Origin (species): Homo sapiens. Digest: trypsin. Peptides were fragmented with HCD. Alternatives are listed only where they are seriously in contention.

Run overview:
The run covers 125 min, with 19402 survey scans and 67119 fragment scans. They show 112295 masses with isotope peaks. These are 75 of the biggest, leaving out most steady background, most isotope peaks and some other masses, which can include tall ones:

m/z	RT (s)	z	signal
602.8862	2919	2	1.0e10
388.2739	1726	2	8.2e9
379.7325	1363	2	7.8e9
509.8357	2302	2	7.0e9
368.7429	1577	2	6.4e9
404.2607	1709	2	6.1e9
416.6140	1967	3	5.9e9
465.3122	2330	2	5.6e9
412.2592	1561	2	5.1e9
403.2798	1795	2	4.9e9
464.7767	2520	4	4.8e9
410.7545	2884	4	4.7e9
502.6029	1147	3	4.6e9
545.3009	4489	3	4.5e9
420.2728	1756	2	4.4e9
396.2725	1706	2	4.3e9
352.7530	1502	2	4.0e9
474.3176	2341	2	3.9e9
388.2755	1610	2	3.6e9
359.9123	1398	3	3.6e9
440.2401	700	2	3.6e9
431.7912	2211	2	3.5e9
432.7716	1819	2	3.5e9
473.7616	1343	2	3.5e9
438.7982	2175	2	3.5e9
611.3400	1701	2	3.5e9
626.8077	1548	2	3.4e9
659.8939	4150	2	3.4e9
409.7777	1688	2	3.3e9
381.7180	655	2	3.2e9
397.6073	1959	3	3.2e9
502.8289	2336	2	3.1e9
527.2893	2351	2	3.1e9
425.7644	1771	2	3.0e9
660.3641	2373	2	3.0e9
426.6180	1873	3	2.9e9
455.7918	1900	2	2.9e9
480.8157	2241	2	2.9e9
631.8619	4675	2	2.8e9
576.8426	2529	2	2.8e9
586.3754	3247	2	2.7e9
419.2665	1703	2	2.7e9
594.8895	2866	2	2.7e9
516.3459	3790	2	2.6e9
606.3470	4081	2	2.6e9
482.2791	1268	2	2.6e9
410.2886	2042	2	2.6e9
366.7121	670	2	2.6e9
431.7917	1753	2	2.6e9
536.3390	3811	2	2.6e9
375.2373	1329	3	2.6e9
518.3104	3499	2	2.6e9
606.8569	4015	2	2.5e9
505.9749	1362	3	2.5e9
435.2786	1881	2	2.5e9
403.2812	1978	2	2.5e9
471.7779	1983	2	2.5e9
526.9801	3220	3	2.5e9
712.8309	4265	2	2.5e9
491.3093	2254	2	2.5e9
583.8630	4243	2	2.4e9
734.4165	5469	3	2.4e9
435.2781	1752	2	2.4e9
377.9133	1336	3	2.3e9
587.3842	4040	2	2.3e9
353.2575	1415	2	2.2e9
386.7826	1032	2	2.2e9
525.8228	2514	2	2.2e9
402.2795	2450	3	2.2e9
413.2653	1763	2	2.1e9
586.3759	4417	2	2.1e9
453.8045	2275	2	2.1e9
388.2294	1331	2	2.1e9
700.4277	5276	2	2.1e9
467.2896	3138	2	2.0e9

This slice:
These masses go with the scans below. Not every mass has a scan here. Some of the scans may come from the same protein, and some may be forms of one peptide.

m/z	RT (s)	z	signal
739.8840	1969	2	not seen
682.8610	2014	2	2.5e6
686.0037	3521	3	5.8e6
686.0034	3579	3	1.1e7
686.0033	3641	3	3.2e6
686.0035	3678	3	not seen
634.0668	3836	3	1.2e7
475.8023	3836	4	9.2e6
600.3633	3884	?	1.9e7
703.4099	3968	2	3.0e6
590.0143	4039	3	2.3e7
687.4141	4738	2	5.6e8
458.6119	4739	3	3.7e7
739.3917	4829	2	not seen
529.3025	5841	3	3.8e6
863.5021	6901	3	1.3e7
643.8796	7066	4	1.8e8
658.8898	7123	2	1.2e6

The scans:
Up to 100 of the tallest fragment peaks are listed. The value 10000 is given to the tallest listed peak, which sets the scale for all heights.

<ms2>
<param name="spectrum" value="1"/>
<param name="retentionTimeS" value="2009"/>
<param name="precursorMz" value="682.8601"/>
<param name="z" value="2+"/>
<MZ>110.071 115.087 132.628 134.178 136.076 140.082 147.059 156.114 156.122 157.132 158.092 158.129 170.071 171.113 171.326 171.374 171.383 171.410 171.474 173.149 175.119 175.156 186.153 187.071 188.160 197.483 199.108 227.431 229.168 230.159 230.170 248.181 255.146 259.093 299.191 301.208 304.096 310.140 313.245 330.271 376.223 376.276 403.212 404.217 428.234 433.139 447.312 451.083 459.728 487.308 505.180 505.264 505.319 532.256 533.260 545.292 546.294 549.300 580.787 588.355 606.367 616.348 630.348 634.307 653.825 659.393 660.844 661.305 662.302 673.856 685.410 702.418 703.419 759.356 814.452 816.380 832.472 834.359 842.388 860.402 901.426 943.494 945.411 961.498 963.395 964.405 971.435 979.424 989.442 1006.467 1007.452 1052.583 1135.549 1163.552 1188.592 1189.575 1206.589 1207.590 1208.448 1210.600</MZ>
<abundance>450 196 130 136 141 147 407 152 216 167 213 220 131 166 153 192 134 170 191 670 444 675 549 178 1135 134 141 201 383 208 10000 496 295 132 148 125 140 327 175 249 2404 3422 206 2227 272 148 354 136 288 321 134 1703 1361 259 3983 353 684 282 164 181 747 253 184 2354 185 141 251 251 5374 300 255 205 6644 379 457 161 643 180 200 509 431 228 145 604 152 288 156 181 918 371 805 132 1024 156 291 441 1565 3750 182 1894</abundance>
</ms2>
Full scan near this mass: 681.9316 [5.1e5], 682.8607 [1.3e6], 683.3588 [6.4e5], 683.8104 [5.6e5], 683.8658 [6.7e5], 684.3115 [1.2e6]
Best candidate: [+229.1629]-C[+71.0371]EEPTEK[+229.1629] (90%)
Source protein: Peroxiredoxin-6 (PRDX6, P30041)
Marked peaks:
ion	m/z
intact tag	230.170
y4	703.419
b3	662.302
b2	533.260
y1	376.276
a1	376.223
a3	634.307
b1	404.217
a2	505.264
y2	505.319
b6	989.442
y3	606.367
y6	961.498
b5	860.402
y5-H2O	814.452
b4	759.356
y2-H2O	487.308
p-H2O++	673.856
y4-H2O	685.410
y6-H2O	943.494
b5-H2O	842.388
y3-H2O	588.355
int. PT-CO	171.113
b6-H2O	971.435
int. PT	199.108
int. EE	259.093

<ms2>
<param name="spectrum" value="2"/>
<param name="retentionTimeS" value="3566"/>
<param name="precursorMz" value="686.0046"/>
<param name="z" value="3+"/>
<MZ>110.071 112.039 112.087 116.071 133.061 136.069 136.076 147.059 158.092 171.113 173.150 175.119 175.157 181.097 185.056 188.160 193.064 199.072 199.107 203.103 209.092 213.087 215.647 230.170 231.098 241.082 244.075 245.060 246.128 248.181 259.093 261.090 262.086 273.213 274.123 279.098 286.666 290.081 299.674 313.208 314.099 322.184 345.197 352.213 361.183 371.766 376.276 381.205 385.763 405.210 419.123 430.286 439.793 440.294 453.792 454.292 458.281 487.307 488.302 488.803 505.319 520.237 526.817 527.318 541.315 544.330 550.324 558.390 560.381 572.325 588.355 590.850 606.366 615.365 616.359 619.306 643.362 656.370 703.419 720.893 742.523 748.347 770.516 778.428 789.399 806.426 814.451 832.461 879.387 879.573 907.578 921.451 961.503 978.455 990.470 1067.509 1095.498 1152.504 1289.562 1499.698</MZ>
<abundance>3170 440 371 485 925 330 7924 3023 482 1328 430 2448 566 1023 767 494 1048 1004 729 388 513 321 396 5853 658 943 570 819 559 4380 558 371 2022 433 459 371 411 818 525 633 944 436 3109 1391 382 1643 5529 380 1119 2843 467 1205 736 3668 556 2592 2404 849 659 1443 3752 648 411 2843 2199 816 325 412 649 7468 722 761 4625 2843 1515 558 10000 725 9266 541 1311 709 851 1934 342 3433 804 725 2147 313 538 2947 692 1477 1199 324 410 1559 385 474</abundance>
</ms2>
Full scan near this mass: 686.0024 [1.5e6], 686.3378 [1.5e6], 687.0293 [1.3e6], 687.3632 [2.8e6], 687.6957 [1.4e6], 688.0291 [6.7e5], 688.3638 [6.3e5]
Relative to scan 1, this peptide measures about 691.29 Da heavier. Shared peaks include scan 1's y1, y2, y3, y4 and y6. Moved by the same mass: scan 1's b1 to 1095.498 (b7 here).
Best candidate: [+229.1629]-DINAYN[+0.9840]C[+71.0371]EEPTEK[+229.1629] (90%)
Source protein: Peroxiredoxin-6 (PRDX6, P30041)
Marked peaks:
ion	m/z
b4	643.362
y4	703.419
Y immonium	136.076
b3	572.325
intact tag	230.170
y1	376.276
y3	606.366
y2	505.319
b5	806.426
b1	345.197
b6	921.451
a4	615.365
b2	458.281
int. N[+0.9840]C[+71.0371]-CO	262.086
a5	778.428
y4++	352.213
int. PT-CO	171.113
a2	430.286
int. PT-H2O	181.097
int. EE-H2O	241.082
y2-H2O	487.307
int. N[+0.9840]C[+71.0371]	290.081
a3	544.330
y5-H2O	814.451
int. PT	199.107
y5	832.461
y3-H2O	588.355
y6	961.503
int. TE	231.098
int. EE	259.093
int. N[+0.9840]C[+71.0371]E	419.123
b7	1095.498
int. TE-CO	203.103
int. YN[+0.9840]	279.098
b5-NH3	789.399
a7	1067.509
int. TE-H2O	213.087

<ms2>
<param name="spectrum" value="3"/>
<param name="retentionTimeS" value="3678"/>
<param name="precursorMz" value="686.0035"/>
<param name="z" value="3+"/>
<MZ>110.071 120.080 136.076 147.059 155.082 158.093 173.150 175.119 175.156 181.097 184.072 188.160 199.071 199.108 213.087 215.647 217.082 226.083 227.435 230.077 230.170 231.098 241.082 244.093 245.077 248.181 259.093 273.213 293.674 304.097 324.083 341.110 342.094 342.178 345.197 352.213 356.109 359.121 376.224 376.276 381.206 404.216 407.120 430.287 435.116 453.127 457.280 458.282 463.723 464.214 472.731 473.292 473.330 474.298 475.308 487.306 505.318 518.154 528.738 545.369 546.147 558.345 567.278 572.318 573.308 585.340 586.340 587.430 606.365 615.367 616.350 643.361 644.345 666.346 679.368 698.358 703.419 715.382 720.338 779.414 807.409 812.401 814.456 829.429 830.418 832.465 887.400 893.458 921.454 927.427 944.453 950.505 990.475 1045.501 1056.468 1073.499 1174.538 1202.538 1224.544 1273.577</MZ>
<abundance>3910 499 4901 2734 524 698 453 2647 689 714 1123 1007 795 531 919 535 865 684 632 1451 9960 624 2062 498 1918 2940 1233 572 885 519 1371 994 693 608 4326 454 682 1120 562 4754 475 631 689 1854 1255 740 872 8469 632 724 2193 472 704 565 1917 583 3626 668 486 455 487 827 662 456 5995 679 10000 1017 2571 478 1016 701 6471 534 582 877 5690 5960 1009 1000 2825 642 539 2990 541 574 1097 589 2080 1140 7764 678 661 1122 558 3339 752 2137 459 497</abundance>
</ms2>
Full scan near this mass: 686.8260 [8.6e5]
Same precursor as scan 2, but 2 min later. A modification may sit on another residue here, which would move the fragments between the two sites. The peaks in common include scan 2's b2, b6, y1, y2, y3, y4, y4++ and y5.
Best candidate: [+229.1629]-DIN[+0.9840]AYNC[+71.0371]EEPTEK[+229.1629] (90%)
Source protein: Peroxiredoxin-6 (PRDX6, P30041)
Marked peaks:
ion	m/z
intact tag	230.170
b2	458.282
b4	644.345
b3	573.308
y4	703.419
Y immonium	136.076
y1	376.276
b1	345.197
y2	505.318
b5	807.409
y3	606.365
b6	921.454
a2	430.287
a4	616.350
a5	779.414
a6	893.458
y2-H2O	487.306
y5	832.465
y5-H2O	814.456
b8	1224.544
y4++	352.213

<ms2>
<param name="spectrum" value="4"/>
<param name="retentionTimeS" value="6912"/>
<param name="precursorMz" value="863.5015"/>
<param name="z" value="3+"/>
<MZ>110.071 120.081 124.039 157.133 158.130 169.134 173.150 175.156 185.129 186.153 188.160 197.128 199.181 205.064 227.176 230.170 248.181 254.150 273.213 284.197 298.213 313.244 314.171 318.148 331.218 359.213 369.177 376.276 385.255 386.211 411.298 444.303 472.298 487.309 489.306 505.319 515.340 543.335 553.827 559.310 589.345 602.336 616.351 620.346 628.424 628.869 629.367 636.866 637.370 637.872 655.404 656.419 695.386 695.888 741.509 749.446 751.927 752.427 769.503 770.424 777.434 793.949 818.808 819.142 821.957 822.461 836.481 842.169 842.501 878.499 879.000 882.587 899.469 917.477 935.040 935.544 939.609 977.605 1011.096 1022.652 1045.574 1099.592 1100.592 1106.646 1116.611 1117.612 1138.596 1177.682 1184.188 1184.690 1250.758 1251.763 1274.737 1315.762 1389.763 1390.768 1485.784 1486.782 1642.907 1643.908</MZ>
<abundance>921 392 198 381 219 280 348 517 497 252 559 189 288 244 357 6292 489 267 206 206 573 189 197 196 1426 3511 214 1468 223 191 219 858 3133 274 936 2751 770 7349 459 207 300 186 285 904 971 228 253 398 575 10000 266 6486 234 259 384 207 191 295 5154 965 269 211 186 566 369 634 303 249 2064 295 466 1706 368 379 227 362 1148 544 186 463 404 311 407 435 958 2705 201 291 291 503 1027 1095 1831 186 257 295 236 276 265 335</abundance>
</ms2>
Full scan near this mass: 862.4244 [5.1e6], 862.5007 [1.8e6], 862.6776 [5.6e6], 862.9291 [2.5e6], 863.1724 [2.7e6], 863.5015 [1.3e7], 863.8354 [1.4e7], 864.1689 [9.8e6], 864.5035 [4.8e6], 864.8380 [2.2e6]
Best candidate: (tmt)-ELAILLGM(ox)LDPAEK(tmt)DEK(tmt) (99%)
Source protein: Peroxiredoxin-6 (PRDX6, P30041)
Marked peaks:
ion	m/z
y7++	637.872
b3	543.335
b4	656.419
intact tag	230.170
b5	769.503
b1	359.213
b2	472.298
y2	505.319
y7	1274.737
b6	882.587
y1	376.276
a1	331.218
b7	939.609
b10-CH4SO iso1	1251.763
b10-CH4SO	1250.758
a4	628.424
int. PAEK(tmt)D	770.424
y4++	489.306
y3	620.346
a2	444.303
a3	515.340
int. LAI	298.213
y4	977.605
int. LA	185.129
b8-CH4SO	1022.652
y5++	553.827
y5	1106.646
a5	741.509
int. LA-CO	157.133
int. PAEK(tmt)DE	899.469
int. IL	227.176
y11-CH4SO iso1	1643.908
y6++	589.345
y8 iso1	1390.768
y9++ iso1	752.427
y6	1177.682
int. IL-CO	199.181
y2-H2O	487.309
y11-CH4SO	1642.907
y8++ iso1	695.888
y8	1389.763
y7-H2O++ iso1	629.367
p-CH4SO+++	842.169
int. GM(ox)	205.064
y8++	695.386
y7-H2O++	628.869
int. LAIL	411.298
int. LLG	284.197
int. LGM(ox)	318.148
y9++	751.927
y3-H2O	602.336

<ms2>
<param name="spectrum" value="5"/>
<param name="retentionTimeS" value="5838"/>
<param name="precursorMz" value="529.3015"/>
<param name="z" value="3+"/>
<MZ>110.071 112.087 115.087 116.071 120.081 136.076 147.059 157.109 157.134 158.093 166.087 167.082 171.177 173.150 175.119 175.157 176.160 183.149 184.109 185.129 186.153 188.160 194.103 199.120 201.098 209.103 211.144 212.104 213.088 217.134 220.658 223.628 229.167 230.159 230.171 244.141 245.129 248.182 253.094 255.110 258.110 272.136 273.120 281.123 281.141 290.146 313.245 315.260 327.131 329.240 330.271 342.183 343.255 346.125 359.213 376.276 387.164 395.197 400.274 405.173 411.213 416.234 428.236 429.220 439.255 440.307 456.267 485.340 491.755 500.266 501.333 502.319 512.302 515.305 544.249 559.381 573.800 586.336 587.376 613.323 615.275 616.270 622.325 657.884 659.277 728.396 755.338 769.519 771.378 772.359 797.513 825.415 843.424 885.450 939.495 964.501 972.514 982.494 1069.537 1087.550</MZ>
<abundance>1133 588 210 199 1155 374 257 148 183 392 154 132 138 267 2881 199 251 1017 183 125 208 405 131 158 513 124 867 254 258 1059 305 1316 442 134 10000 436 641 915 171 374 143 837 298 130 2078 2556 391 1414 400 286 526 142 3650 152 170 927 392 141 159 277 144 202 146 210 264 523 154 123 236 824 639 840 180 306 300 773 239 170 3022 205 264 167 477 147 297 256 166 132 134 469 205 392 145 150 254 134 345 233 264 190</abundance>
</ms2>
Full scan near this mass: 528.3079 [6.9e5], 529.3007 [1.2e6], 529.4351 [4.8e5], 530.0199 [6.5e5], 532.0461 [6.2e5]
Best candidate: (tmt)-LPFPIIDDRN(deam)R (99%)
Source protein: Peroxiredoxin-6 (PRDX6, P30041)
Marked peaks:
ion	m/z
intact tag	230.171
b1	343.255
b3	587.376
y1	175.119
y2	290.146
y4++	281.141
a1	315.260
y3++	223.628
F immonium	120.081
int. PF-CO	217.134
int. PI-CO	183.149
int. PI	211.144
y4-H2O++	272.136
y8++	500.266
a3	559.381
int. PF	245.129
R-NH3 immonium	112.087
b2	440.307
y10++	622.325
y6-NH3	772.359
y1-NH3	158.093
int. DDR	387.164
y4-NH3	544.249
y2-NH3	273.120
y5-NH3	659.277
int. PIID	439.255
y9++	573.800
y8-NH3++	491.755
y8-NH3	982.494
y3-NH3	429.220
y10-H2O++	613.323
b5	797.513
y7-NH3	885.450
y1-H2O	157.109
y3-H2O	428.236
int. PFP	342.183
y6++	395.197
y6-H2O	771.378
a5	769.519

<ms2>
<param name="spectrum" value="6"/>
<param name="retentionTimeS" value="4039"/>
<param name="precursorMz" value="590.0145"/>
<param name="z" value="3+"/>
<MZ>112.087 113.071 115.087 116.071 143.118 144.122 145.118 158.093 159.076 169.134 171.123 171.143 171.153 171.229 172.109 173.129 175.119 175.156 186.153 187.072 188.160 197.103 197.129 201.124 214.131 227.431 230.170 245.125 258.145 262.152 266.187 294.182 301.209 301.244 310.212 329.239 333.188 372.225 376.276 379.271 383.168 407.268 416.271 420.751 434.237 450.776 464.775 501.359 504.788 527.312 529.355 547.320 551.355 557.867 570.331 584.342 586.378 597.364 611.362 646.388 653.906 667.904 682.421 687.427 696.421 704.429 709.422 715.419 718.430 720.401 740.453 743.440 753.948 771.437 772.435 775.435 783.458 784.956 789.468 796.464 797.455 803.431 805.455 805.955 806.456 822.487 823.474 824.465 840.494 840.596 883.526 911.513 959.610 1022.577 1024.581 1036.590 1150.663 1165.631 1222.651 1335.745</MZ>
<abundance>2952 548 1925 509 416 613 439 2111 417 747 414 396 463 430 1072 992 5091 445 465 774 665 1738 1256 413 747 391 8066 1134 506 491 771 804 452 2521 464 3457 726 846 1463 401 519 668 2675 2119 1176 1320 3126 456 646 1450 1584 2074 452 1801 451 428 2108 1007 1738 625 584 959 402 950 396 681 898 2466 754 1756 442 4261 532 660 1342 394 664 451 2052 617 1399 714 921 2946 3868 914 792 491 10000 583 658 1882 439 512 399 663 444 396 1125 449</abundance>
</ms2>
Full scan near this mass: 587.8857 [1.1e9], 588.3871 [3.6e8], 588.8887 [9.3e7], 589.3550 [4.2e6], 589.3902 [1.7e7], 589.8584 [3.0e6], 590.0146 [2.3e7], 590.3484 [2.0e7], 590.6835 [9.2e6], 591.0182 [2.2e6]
Best candidate: (tmt)-VSLGEGRPPVLTASR (99%)
Source protein: Isoform 6 of Armadillo repeat-containing protein 8 (ARMC8, Q8IUR7-6)
Marked peaks:
ion	m/z
y8	840.494
intact tag	230.170
y1	175.119
y7	743.440
b1	329.239
b7++	464.775
R-NH3 immonium	112.087
b2	416.271
a1	301.244
b5	715.419
y8++	420.751
y1-NH3	158.093
b4	586.378
y5	547.320
b7-NH3	911.513
y14++	720.401
b10++	611.362
b3	529.355
y10++	527.312
b14++	797.455
b6	772.435
int. PV	197.129
y4	434.237
y2-NH3	245.125
y12-NH3	1222.651
int. SL-CO	173.129
b11++	667.904
a5	687.427
y8-H2O	822.487
b12-H2O++	709.422
y7++	372.225
int. PPV	294.182
y8-NH3	823.474
int. GE	187.072
b12++	718.430
int. PV-CO	169.134
int. GR	214.131
y3	333.188
int. PPVL	407.268
y10-NH3	1036.590
b8-NH3++	504.788
y6	646.388
b13++	753.948
int. SLG	258.145
y2	262.152
int. PVL	310.212
a3	501.359
y13-NH3	1335.745
p-NH3+++	584.342
int. AS	159.076
int. SL	201.124
y11-NH3	1165.631

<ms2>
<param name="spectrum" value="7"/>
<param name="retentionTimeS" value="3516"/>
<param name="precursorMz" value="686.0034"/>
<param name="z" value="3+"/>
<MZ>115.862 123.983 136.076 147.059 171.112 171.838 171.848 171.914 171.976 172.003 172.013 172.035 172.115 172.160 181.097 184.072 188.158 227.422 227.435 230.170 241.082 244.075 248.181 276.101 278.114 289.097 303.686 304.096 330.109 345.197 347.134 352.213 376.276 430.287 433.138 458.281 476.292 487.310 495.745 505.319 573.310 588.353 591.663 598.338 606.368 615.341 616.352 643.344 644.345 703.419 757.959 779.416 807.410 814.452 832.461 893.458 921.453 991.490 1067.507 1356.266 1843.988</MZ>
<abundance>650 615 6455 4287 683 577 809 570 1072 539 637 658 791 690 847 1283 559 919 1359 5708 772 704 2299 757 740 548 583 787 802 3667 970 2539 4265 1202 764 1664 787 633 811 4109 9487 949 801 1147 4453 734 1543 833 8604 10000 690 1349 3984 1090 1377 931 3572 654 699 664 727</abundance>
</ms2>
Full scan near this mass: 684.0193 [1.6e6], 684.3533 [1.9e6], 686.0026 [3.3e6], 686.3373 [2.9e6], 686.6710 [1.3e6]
The same precursor as scan 3, but 3 min earlier. Shared peaks include scan 3's b5, b6, y1, y2, y3, y4, y4++ and y5.
Best candidate: [+229.1629]-DIN[+0.9840]AYNC[+71.0371]EEPTEK[+229.1629] (90%)
Source protein: Peroxiredoxin-6 (PRDX6, P30041)
Marked peaks:
ion	m/z
y4	703.419
b3	573.310
b4	644.345
Y immonium	136.076
intact tag	230.170
y3	606.368
y1	376.276
y2	505.319
b5	807.410
b1	345.197
b6	921.453
y4++	352.213
b2	458.281
a4	616.352
y5	832.461
a5	779.416
a2	430.287
y5-H2O	814.452
y3-H2O	588.353
a6	893.458
int. C[+71.0371]E	304.096
int. C[+71.0371]EE	433.138
int. C[+71.0371]E-CO	276.101
int. YN	278.114
y2-H2O	487.310
y3++	303.686
int. NC[+71.0371]	289.097

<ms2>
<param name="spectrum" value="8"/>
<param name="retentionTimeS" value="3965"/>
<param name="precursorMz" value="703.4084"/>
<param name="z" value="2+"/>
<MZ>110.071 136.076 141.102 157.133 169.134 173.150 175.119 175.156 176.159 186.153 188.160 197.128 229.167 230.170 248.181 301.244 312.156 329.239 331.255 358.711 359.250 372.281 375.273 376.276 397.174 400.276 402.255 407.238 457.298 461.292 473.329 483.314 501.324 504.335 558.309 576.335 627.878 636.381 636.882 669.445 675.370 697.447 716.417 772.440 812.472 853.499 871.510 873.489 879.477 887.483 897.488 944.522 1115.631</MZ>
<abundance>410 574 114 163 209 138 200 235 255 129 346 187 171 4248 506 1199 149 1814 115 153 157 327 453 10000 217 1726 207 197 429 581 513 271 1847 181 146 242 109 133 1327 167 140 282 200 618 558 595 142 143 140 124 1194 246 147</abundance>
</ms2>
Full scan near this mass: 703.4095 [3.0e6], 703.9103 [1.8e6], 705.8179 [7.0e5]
Best candidate: (tmt)-VATPVDW(diox)K(tmt) (90%)
Source protein: Peroxiredoxin-6 (PRDX6, P30041)
Marked peaks:
ion	m/z
y1	376.276
intact tag	230.170
b3	501.324
b1	329.239
b2	400.276
a1	301.244
b6	812.472
a3	473.329
a2	372.281
b5	697.447
b3-H2O	483.314
y2-H2O	576.335
int. PV-CO	169.134
int. PV	197.128
y1-NH3	359.250
int. PVD	312.156
y5-H2O	887.483

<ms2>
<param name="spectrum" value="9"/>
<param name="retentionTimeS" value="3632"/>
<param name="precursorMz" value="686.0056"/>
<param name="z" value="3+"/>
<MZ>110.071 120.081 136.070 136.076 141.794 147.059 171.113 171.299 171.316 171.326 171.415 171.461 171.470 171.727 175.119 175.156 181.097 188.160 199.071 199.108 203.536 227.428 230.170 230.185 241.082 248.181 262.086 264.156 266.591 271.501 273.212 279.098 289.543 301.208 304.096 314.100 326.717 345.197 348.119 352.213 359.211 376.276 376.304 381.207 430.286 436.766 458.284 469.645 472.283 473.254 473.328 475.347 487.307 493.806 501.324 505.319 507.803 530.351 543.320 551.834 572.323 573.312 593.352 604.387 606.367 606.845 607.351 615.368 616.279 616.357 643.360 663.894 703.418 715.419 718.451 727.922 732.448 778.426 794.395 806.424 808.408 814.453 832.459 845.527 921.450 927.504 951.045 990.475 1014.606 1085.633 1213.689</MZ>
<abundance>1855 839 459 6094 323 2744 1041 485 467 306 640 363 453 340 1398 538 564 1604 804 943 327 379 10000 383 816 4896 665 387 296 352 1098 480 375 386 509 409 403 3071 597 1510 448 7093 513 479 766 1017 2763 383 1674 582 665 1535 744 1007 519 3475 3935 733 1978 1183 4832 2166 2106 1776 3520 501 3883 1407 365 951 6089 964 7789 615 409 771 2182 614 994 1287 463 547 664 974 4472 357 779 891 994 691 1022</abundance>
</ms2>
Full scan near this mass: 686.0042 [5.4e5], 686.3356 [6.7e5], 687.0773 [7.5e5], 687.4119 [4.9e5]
Same precursor as scan 2. The peaks in common include that scan's b5, b6, y1, y2, y3, y4, y4++ and y5.
Best candidate: [+229.1629]-DINAYN[+0.9840]C[+71.0371]EEPTEK[+229.1629] (90%)
Source protein: Peroxiredoxin-6 (PRDX6, P30041)
Marked peaks:
ion	m/z
intact tag	230.170
y4	703.418
y1	376.276
Y immonium	136.076
b4	643.360
b3	572.323
b6	921.450
y3	606.367
y2	505.319
b1	345.197
b2	458.284
y4++	352.213
a4	615.368
b5	806.424
int. PT-CO	171.113
int. PT	199.108
a2	430.286
y2-H2O	487.307
y5	832.459
a5	778.426
int. PT-H2O	181.097
y5-H2O	814.453
int. C[+71.0371]E	304.096
int. YN[+0.9840]	279.098

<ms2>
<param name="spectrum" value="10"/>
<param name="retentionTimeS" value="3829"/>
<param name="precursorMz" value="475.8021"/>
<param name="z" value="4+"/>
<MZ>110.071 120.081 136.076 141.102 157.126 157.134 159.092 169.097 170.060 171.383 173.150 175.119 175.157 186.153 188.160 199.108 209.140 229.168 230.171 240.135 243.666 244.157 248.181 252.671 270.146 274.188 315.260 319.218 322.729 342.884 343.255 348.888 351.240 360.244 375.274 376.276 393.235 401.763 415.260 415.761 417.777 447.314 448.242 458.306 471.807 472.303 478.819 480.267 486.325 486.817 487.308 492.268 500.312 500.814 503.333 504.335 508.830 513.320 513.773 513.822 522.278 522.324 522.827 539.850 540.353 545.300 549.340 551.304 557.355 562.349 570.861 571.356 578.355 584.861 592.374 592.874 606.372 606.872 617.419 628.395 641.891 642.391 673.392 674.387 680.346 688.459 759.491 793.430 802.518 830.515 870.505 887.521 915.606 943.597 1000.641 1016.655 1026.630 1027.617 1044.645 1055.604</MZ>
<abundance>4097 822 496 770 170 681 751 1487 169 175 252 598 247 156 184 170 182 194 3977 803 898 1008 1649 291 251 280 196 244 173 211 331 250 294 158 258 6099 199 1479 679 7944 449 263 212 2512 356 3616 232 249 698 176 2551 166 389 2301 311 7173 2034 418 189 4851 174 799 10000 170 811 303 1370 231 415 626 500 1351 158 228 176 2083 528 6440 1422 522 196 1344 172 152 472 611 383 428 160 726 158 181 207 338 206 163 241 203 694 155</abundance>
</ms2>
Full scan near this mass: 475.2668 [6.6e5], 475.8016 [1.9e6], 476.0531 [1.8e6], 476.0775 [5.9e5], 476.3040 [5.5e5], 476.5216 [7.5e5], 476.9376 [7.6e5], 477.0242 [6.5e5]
Best candidate: (tmt)-GK(tmt)GEITPAAIQK(tmt) (99%)
Source protein: Protein SSXT (SS18, Q15532)
Marked peaks:
ion	m/z
b6++	522.827
b4++	415.761
y2	504.335
b8++	606.872
y1	376.276
b6-H2O++	513.822
intact tag	230.171
b5++	472.303
y2-NH3	487.308
int. PA	169.097
y3	617.419
b7++	571.356
b9++	642.391
y2-NH3++	244.157
int. PAA	240.135
int. PA-CO	141.102
b4	830.515
y2-H2O	486.325
b6	1044.645
b7-H2O++	562.349
y4	688.459
y5	759.491
b5	943.597
b3++	351.240
y2++	252.671
int. TPA	270.146
b6-H2O	1026.630
a5	915.606
b6-NH3	1027.617
b2++	322.729
int. TP	199.108
a6	1016.655
a4	802.518

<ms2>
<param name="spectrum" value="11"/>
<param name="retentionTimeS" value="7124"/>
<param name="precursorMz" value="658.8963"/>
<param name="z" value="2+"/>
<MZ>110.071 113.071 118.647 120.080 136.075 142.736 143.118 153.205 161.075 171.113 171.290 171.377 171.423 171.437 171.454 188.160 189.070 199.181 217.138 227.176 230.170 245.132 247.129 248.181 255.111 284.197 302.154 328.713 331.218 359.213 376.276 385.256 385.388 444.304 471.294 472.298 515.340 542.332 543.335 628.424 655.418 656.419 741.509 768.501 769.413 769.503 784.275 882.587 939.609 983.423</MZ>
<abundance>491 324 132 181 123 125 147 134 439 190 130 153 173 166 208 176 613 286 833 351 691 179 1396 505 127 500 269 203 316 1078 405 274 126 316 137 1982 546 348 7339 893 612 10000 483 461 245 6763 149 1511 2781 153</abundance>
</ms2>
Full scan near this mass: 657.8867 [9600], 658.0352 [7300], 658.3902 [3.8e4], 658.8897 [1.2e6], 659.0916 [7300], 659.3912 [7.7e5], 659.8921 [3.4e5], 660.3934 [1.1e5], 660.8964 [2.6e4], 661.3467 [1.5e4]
Against scan 4, this peptide measures about 1271.70 Da lighter. Recurring here: scan 4's b1, b2, b3, b4, b5, b6 and b7.
Best candidate: (tmt)-ELAILLGMLD (90%)
Source protein: Peroxiredoxin-6 (PRDX6, P30041)
Marked peaks:
ion	m/z
b4	656.419
b3	543.335
b5	769.503
b7	939.609
b2	472.298
b6	882.587
y2	247.129
b1	359.213
a4	628.424
int. ML-CO	217.138
intact tag	230.170
int. GM	189.070
a3	515.340
int. LLG	284.197
a5	741.509
int. GM-CO	161.075
int. IL	227.176
a1	331.218
a2	444.304
int. IL-CO	199.181
int. LGM	302.154
int. LG	171.113
int. ML	245.132
int. LG-CO	143.118

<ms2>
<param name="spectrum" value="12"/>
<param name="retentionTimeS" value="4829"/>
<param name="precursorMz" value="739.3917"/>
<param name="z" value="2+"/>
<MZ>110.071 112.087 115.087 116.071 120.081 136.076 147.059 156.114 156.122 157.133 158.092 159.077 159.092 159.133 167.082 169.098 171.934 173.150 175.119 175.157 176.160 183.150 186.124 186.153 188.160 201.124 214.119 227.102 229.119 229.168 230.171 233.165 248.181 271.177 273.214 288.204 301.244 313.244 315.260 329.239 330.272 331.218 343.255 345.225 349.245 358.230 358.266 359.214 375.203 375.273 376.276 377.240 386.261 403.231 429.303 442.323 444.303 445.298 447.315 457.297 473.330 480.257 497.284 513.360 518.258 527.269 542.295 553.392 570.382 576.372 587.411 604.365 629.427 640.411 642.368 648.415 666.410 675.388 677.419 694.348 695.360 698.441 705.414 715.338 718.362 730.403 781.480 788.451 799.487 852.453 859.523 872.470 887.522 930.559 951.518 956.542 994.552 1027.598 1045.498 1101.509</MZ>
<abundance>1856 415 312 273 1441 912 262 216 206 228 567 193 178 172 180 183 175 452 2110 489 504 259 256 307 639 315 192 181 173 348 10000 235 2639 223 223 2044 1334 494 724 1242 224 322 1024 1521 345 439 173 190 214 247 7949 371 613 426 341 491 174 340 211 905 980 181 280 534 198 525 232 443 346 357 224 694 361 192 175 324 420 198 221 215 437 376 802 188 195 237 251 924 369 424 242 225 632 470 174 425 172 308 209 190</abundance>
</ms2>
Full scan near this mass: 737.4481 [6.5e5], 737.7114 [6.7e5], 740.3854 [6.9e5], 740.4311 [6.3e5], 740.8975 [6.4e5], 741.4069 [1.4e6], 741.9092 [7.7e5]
Best candidate: not identified

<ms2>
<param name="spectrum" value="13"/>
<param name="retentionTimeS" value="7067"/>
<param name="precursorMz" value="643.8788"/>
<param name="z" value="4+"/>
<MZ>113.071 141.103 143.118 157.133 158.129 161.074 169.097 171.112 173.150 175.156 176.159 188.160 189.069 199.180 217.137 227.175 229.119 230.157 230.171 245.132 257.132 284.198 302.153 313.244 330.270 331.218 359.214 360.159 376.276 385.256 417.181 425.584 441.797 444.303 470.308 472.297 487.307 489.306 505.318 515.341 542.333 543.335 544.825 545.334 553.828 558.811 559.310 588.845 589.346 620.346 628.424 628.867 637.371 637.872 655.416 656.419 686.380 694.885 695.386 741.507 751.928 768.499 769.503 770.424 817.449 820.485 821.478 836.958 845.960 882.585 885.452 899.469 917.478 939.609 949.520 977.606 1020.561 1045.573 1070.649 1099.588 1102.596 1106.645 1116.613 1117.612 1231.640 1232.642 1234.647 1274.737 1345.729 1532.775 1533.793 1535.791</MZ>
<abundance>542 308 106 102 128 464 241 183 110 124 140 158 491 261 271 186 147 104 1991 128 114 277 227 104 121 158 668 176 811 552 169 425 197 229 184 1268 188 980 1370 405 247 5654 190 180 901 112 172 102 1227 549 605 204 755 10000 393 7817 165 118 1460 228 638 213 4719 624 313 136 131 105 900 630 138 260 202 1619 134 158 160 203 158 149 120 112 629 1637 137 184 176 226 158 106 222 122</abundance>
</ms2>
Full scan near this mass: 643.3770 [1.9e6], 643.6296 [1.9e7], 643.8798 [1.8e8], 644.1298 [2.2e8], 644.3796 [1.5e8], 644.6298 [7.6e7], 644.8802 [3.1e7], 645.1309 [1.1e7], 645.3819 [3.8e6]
Relative to scan 4, this peptide measures about 16.00 Da lighter. The peaks in common include that scan's y4++, y5, y5++, y6++, y7, y7++, y8++ and y9++.
Best candidate: (tmt)-ELAILLGMLDPAEK(tmt)DEK(tmt) (99%)
Source protein: Peroxiredoxin-6 (PRDX6, P30041)
Marked peaks:
ion	m/z
y7++	637.872
b4	656.419
b3	543.335
b5	769.503
intact tag	230.171
b7	939.609
y8++	695.386
y2	505.318
b2	472.297
y6++	589.346
y4++	489.306
y5++	553.828
y11++	845.960
y1	376.276
b1	359.214
y9++	751.928
b6	882.585
int. PAEK(tmt)D	770.424
a4	628.424
y3	620.346
int. GM	189.069
int. GM-CO	161.074
y7+++	425.584
a3	515.341
y10++	817.449
int. PA-CO	141.103
int. LLG	284.198
int. ML-CO	217.137
int. IL-CO	199.180
int. PAEK(tmt)DE	899.469
int. PA	169.097
a2	444.303
a5	741.507
int. LGM	302.153
y7	1274.737
y7-H2O++	628.867
y5-H2O++	544.825
y2-H2O	487.307
int. IL	227.175
int. LG	171.112
int. MLD	360.159
int. GMLD	417.181
y8-H2O++	686.380
a1	331.218
y4	977.606
b8	1070.649
int. LD	229.119
int. ML	245.132
y5	1106.645
int. LG-CO	143.118
y11-H2O++	836.958

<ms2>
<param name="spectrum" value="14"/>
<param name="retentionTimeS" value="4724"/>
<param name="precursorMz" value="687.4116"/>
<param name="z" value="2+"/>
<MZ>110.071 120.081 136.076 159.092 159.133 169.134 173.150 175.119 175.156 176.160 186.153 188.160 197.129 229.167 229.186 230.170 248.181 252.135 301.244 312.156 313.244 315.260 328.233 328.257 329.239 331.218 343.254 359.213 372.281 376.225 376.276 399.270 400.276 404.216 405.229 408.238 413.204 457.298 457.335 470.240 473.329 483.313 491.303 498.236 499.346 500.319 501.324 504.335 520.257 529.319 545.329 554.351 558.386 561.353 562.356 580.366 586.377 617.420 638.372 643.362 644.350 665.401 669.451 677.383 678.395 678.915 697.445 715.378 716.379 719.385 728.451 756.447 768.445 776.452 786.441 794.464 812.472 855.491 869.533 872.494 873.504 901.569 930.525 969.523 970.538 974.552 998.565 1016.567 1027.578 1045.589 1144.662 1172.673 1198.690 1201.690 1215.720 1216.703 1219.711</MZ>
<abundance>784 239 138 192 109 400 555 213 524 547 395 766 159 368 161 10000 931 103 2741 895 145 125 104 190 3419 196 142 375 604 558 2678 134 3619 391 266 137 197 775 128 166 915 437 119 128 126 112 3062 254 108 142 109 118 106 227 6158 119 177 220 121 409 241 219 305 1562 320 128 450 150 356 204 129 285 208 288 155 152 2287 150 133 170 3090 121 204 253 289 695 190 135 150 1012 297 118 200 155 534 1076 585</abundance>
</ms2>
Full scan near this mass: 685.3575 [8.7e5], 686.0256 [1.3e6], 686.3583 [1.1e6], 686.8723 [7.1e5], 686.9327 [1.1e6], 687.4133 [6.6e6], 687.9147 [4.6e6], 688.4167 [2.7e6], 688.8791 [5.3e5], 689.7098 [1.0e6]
Against scan 8, the neutral mass is about 31.99 Da lighter. Shared peaks include scan 8's b1, b2, b3, b5, b6 and y1.
Best candidate: (tmt)-VATPVDWK(tmt) (99%)
Source protein: Peroxiredoxin-6 (PRDX6, P30041)
Marked peaks:
ion	m/z
intact tag	230.170
y2	562.356
b2	400.276
b1	329.239
y5	873.504
b3	501.324
a1	301.244
y1	376.276
b6	812.472
y3	677.383
y7	1045.589
a3	473.329
int. PVD	312.156
y6	974.552
a2	372.281
b5	697.445
b3-H2O	483.313
int. PV-CO	169.134
a5	669.451
y4	776.452
int. TPVD	413.204
W immonium	159.092
int. PV	197.129
b6-H2O	794.464
y5-H2O	855.491
y7-H2O	1027.578
int. PVDW	498.236
b4-H2O	580.366
y2-NH3	545.329

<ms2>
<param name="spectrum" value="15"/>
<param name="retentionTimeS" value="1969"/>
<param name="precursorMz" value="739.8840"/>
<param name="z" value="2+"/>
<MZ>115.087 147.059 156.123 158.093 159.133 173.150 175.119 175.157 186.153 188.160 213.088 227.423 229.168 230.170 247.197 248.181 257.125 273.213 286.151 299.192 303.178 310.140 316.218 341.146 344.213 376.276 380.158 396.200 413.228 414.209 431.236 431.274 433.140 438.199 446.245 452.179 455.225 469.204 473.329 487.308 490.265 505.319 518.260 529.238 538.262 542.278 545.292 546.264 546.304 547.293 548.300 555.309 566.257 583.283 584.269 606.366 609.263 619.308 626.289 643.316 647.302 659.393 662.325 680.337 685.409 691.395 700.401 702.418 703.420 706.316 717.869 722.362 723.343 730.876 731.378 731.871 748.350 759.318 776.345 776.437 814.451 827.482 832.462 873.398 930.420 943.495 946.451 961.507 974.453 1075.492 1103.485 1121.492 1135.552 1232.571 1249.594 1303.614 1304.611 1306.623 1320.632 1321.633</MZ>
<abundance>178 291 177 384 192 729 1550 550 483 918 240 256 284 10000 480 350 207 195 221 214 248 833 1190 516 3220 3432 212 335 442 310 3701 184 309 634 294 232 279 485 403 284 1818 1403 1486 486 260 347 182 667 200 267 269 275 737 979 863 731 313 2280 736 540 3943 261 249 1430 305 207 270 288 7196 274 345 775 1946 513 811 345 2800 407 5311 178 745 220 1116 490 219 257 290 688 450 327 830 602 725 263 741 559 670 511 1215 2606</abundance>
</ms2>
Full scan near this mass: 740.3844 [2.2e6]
Compared with scan 1, this peptide measures about 114.05 Da heavier. The peaks in common include that scan's y1, y2, y3, y4 and y6. Moved by the same mass: scan 1's b1 to 518.260 (b2 here), b2 to 647.302 (b3 here), b3 to 776.345 (b4 here), b4 to 873.398 (b5 here), b5 to 974.453 (b6 here).
Best candidate: [+229.1629]-NC[+71.0371]EEPTEK[+229.1629] (90%)
Source protein: Peroxiredoxin-6 (PRDX6, P30041)
Marked peaks:
ion	m/z
intact tag	230.170
y4	703.420
b4	776.345
b3	647.302
y1	376.276
b1	344.213
a4	748.350
a3	619.308
a2	490.265
b2	518.260
y2	505.319
a1	316.218
y5	832.462
b7	1103.485
p-H2O++ iso1	731.378
y5-H2O	814.451
y3	606.366
y7	1135.552
y6	961.507
p-H2O++	730.876
b5	873.398
b6	974.453
b4-NH3	759.318
a7	1075.492
int. C[+71.0371]EE	433.140
y4-H2O	685.409
a6	946.451
y2-H2O	487.308
y6-H2O	943.495

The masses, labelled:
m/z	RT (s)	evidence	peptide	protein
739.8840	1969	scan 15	[+229.1629]-NC[+71.0371]EEPTEK[+229.1629]	PRDX6
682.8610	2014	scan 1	[+229.1629]-C[+71.0371]EEPTEK[+229.1629]	PRDX6
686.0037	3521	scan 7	[+229.1629]-DIN[+0.9840]AYNC[+71.0371]EEPTEK[+229.1629]	PRDX6
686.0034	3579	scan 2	[+229.1629]-DINAYN[+0.9840]C[+71.0371]EEPTEK[+229.1629]	PRDX6
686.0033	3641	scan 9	[+229.1629]-DINAYN[+0.9840]C[+71.0371]EEPTEK[+229.1629]	PRDX6
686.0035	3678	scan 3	[+229.1629]-DIN[+0.9840]AYNC[+71.0371]EEPTEK[+229.1629]	PRDX6
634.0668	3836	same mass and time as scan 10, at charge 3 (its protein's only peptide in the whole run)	(tmt)-GK(tmt)GEITPAAIQK(tmt)	SS18 (rests on one peptide)
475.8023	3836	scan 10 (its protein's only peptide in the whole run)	(tmt)-GK(tmt)GEITPAAIQK(tmt)	SS18 (rests on one peptide)
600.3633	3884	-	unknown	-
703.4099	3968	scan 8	(tmt)-VATPVDW(diox)K(tmt)	PRDX6
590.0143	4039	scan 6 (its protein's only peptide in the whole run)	(tmt)-VSLGEGRPPVLTASR	ARMC8 (rests on one peptide)
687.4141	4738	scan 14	(tmt)-VATPVDWK(tmt)	PRDX6
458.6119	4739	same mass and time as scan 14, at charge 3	(tmt)-VATPVDWK(tmt)	PRDX6
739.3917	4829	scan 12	unknown	-
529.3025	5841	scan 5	(tmt)-LPFPIIDDRN(deam)R	PRDX6
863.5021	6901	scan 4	(tmt)-ELAILLGM(ox)LDPAEK(tmt)DEK(tmt)	PRDX6
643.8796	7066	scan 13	(tmt)-ELAILLGMLDPAEK(tmt)DEK(tmt)	PRDX6
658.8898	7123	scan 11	(tmt)-ELAILLGMLD	PRDX6

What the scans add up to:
- Scans 1, 2, 3, 4, 5, 7, 8, 9, 11, 13, 14 and 15: 7 peptides of Peroxiredoxin-6 (PRDX6, P30041). These scans cover residues 85-125 and 175-182 of its 224 residues.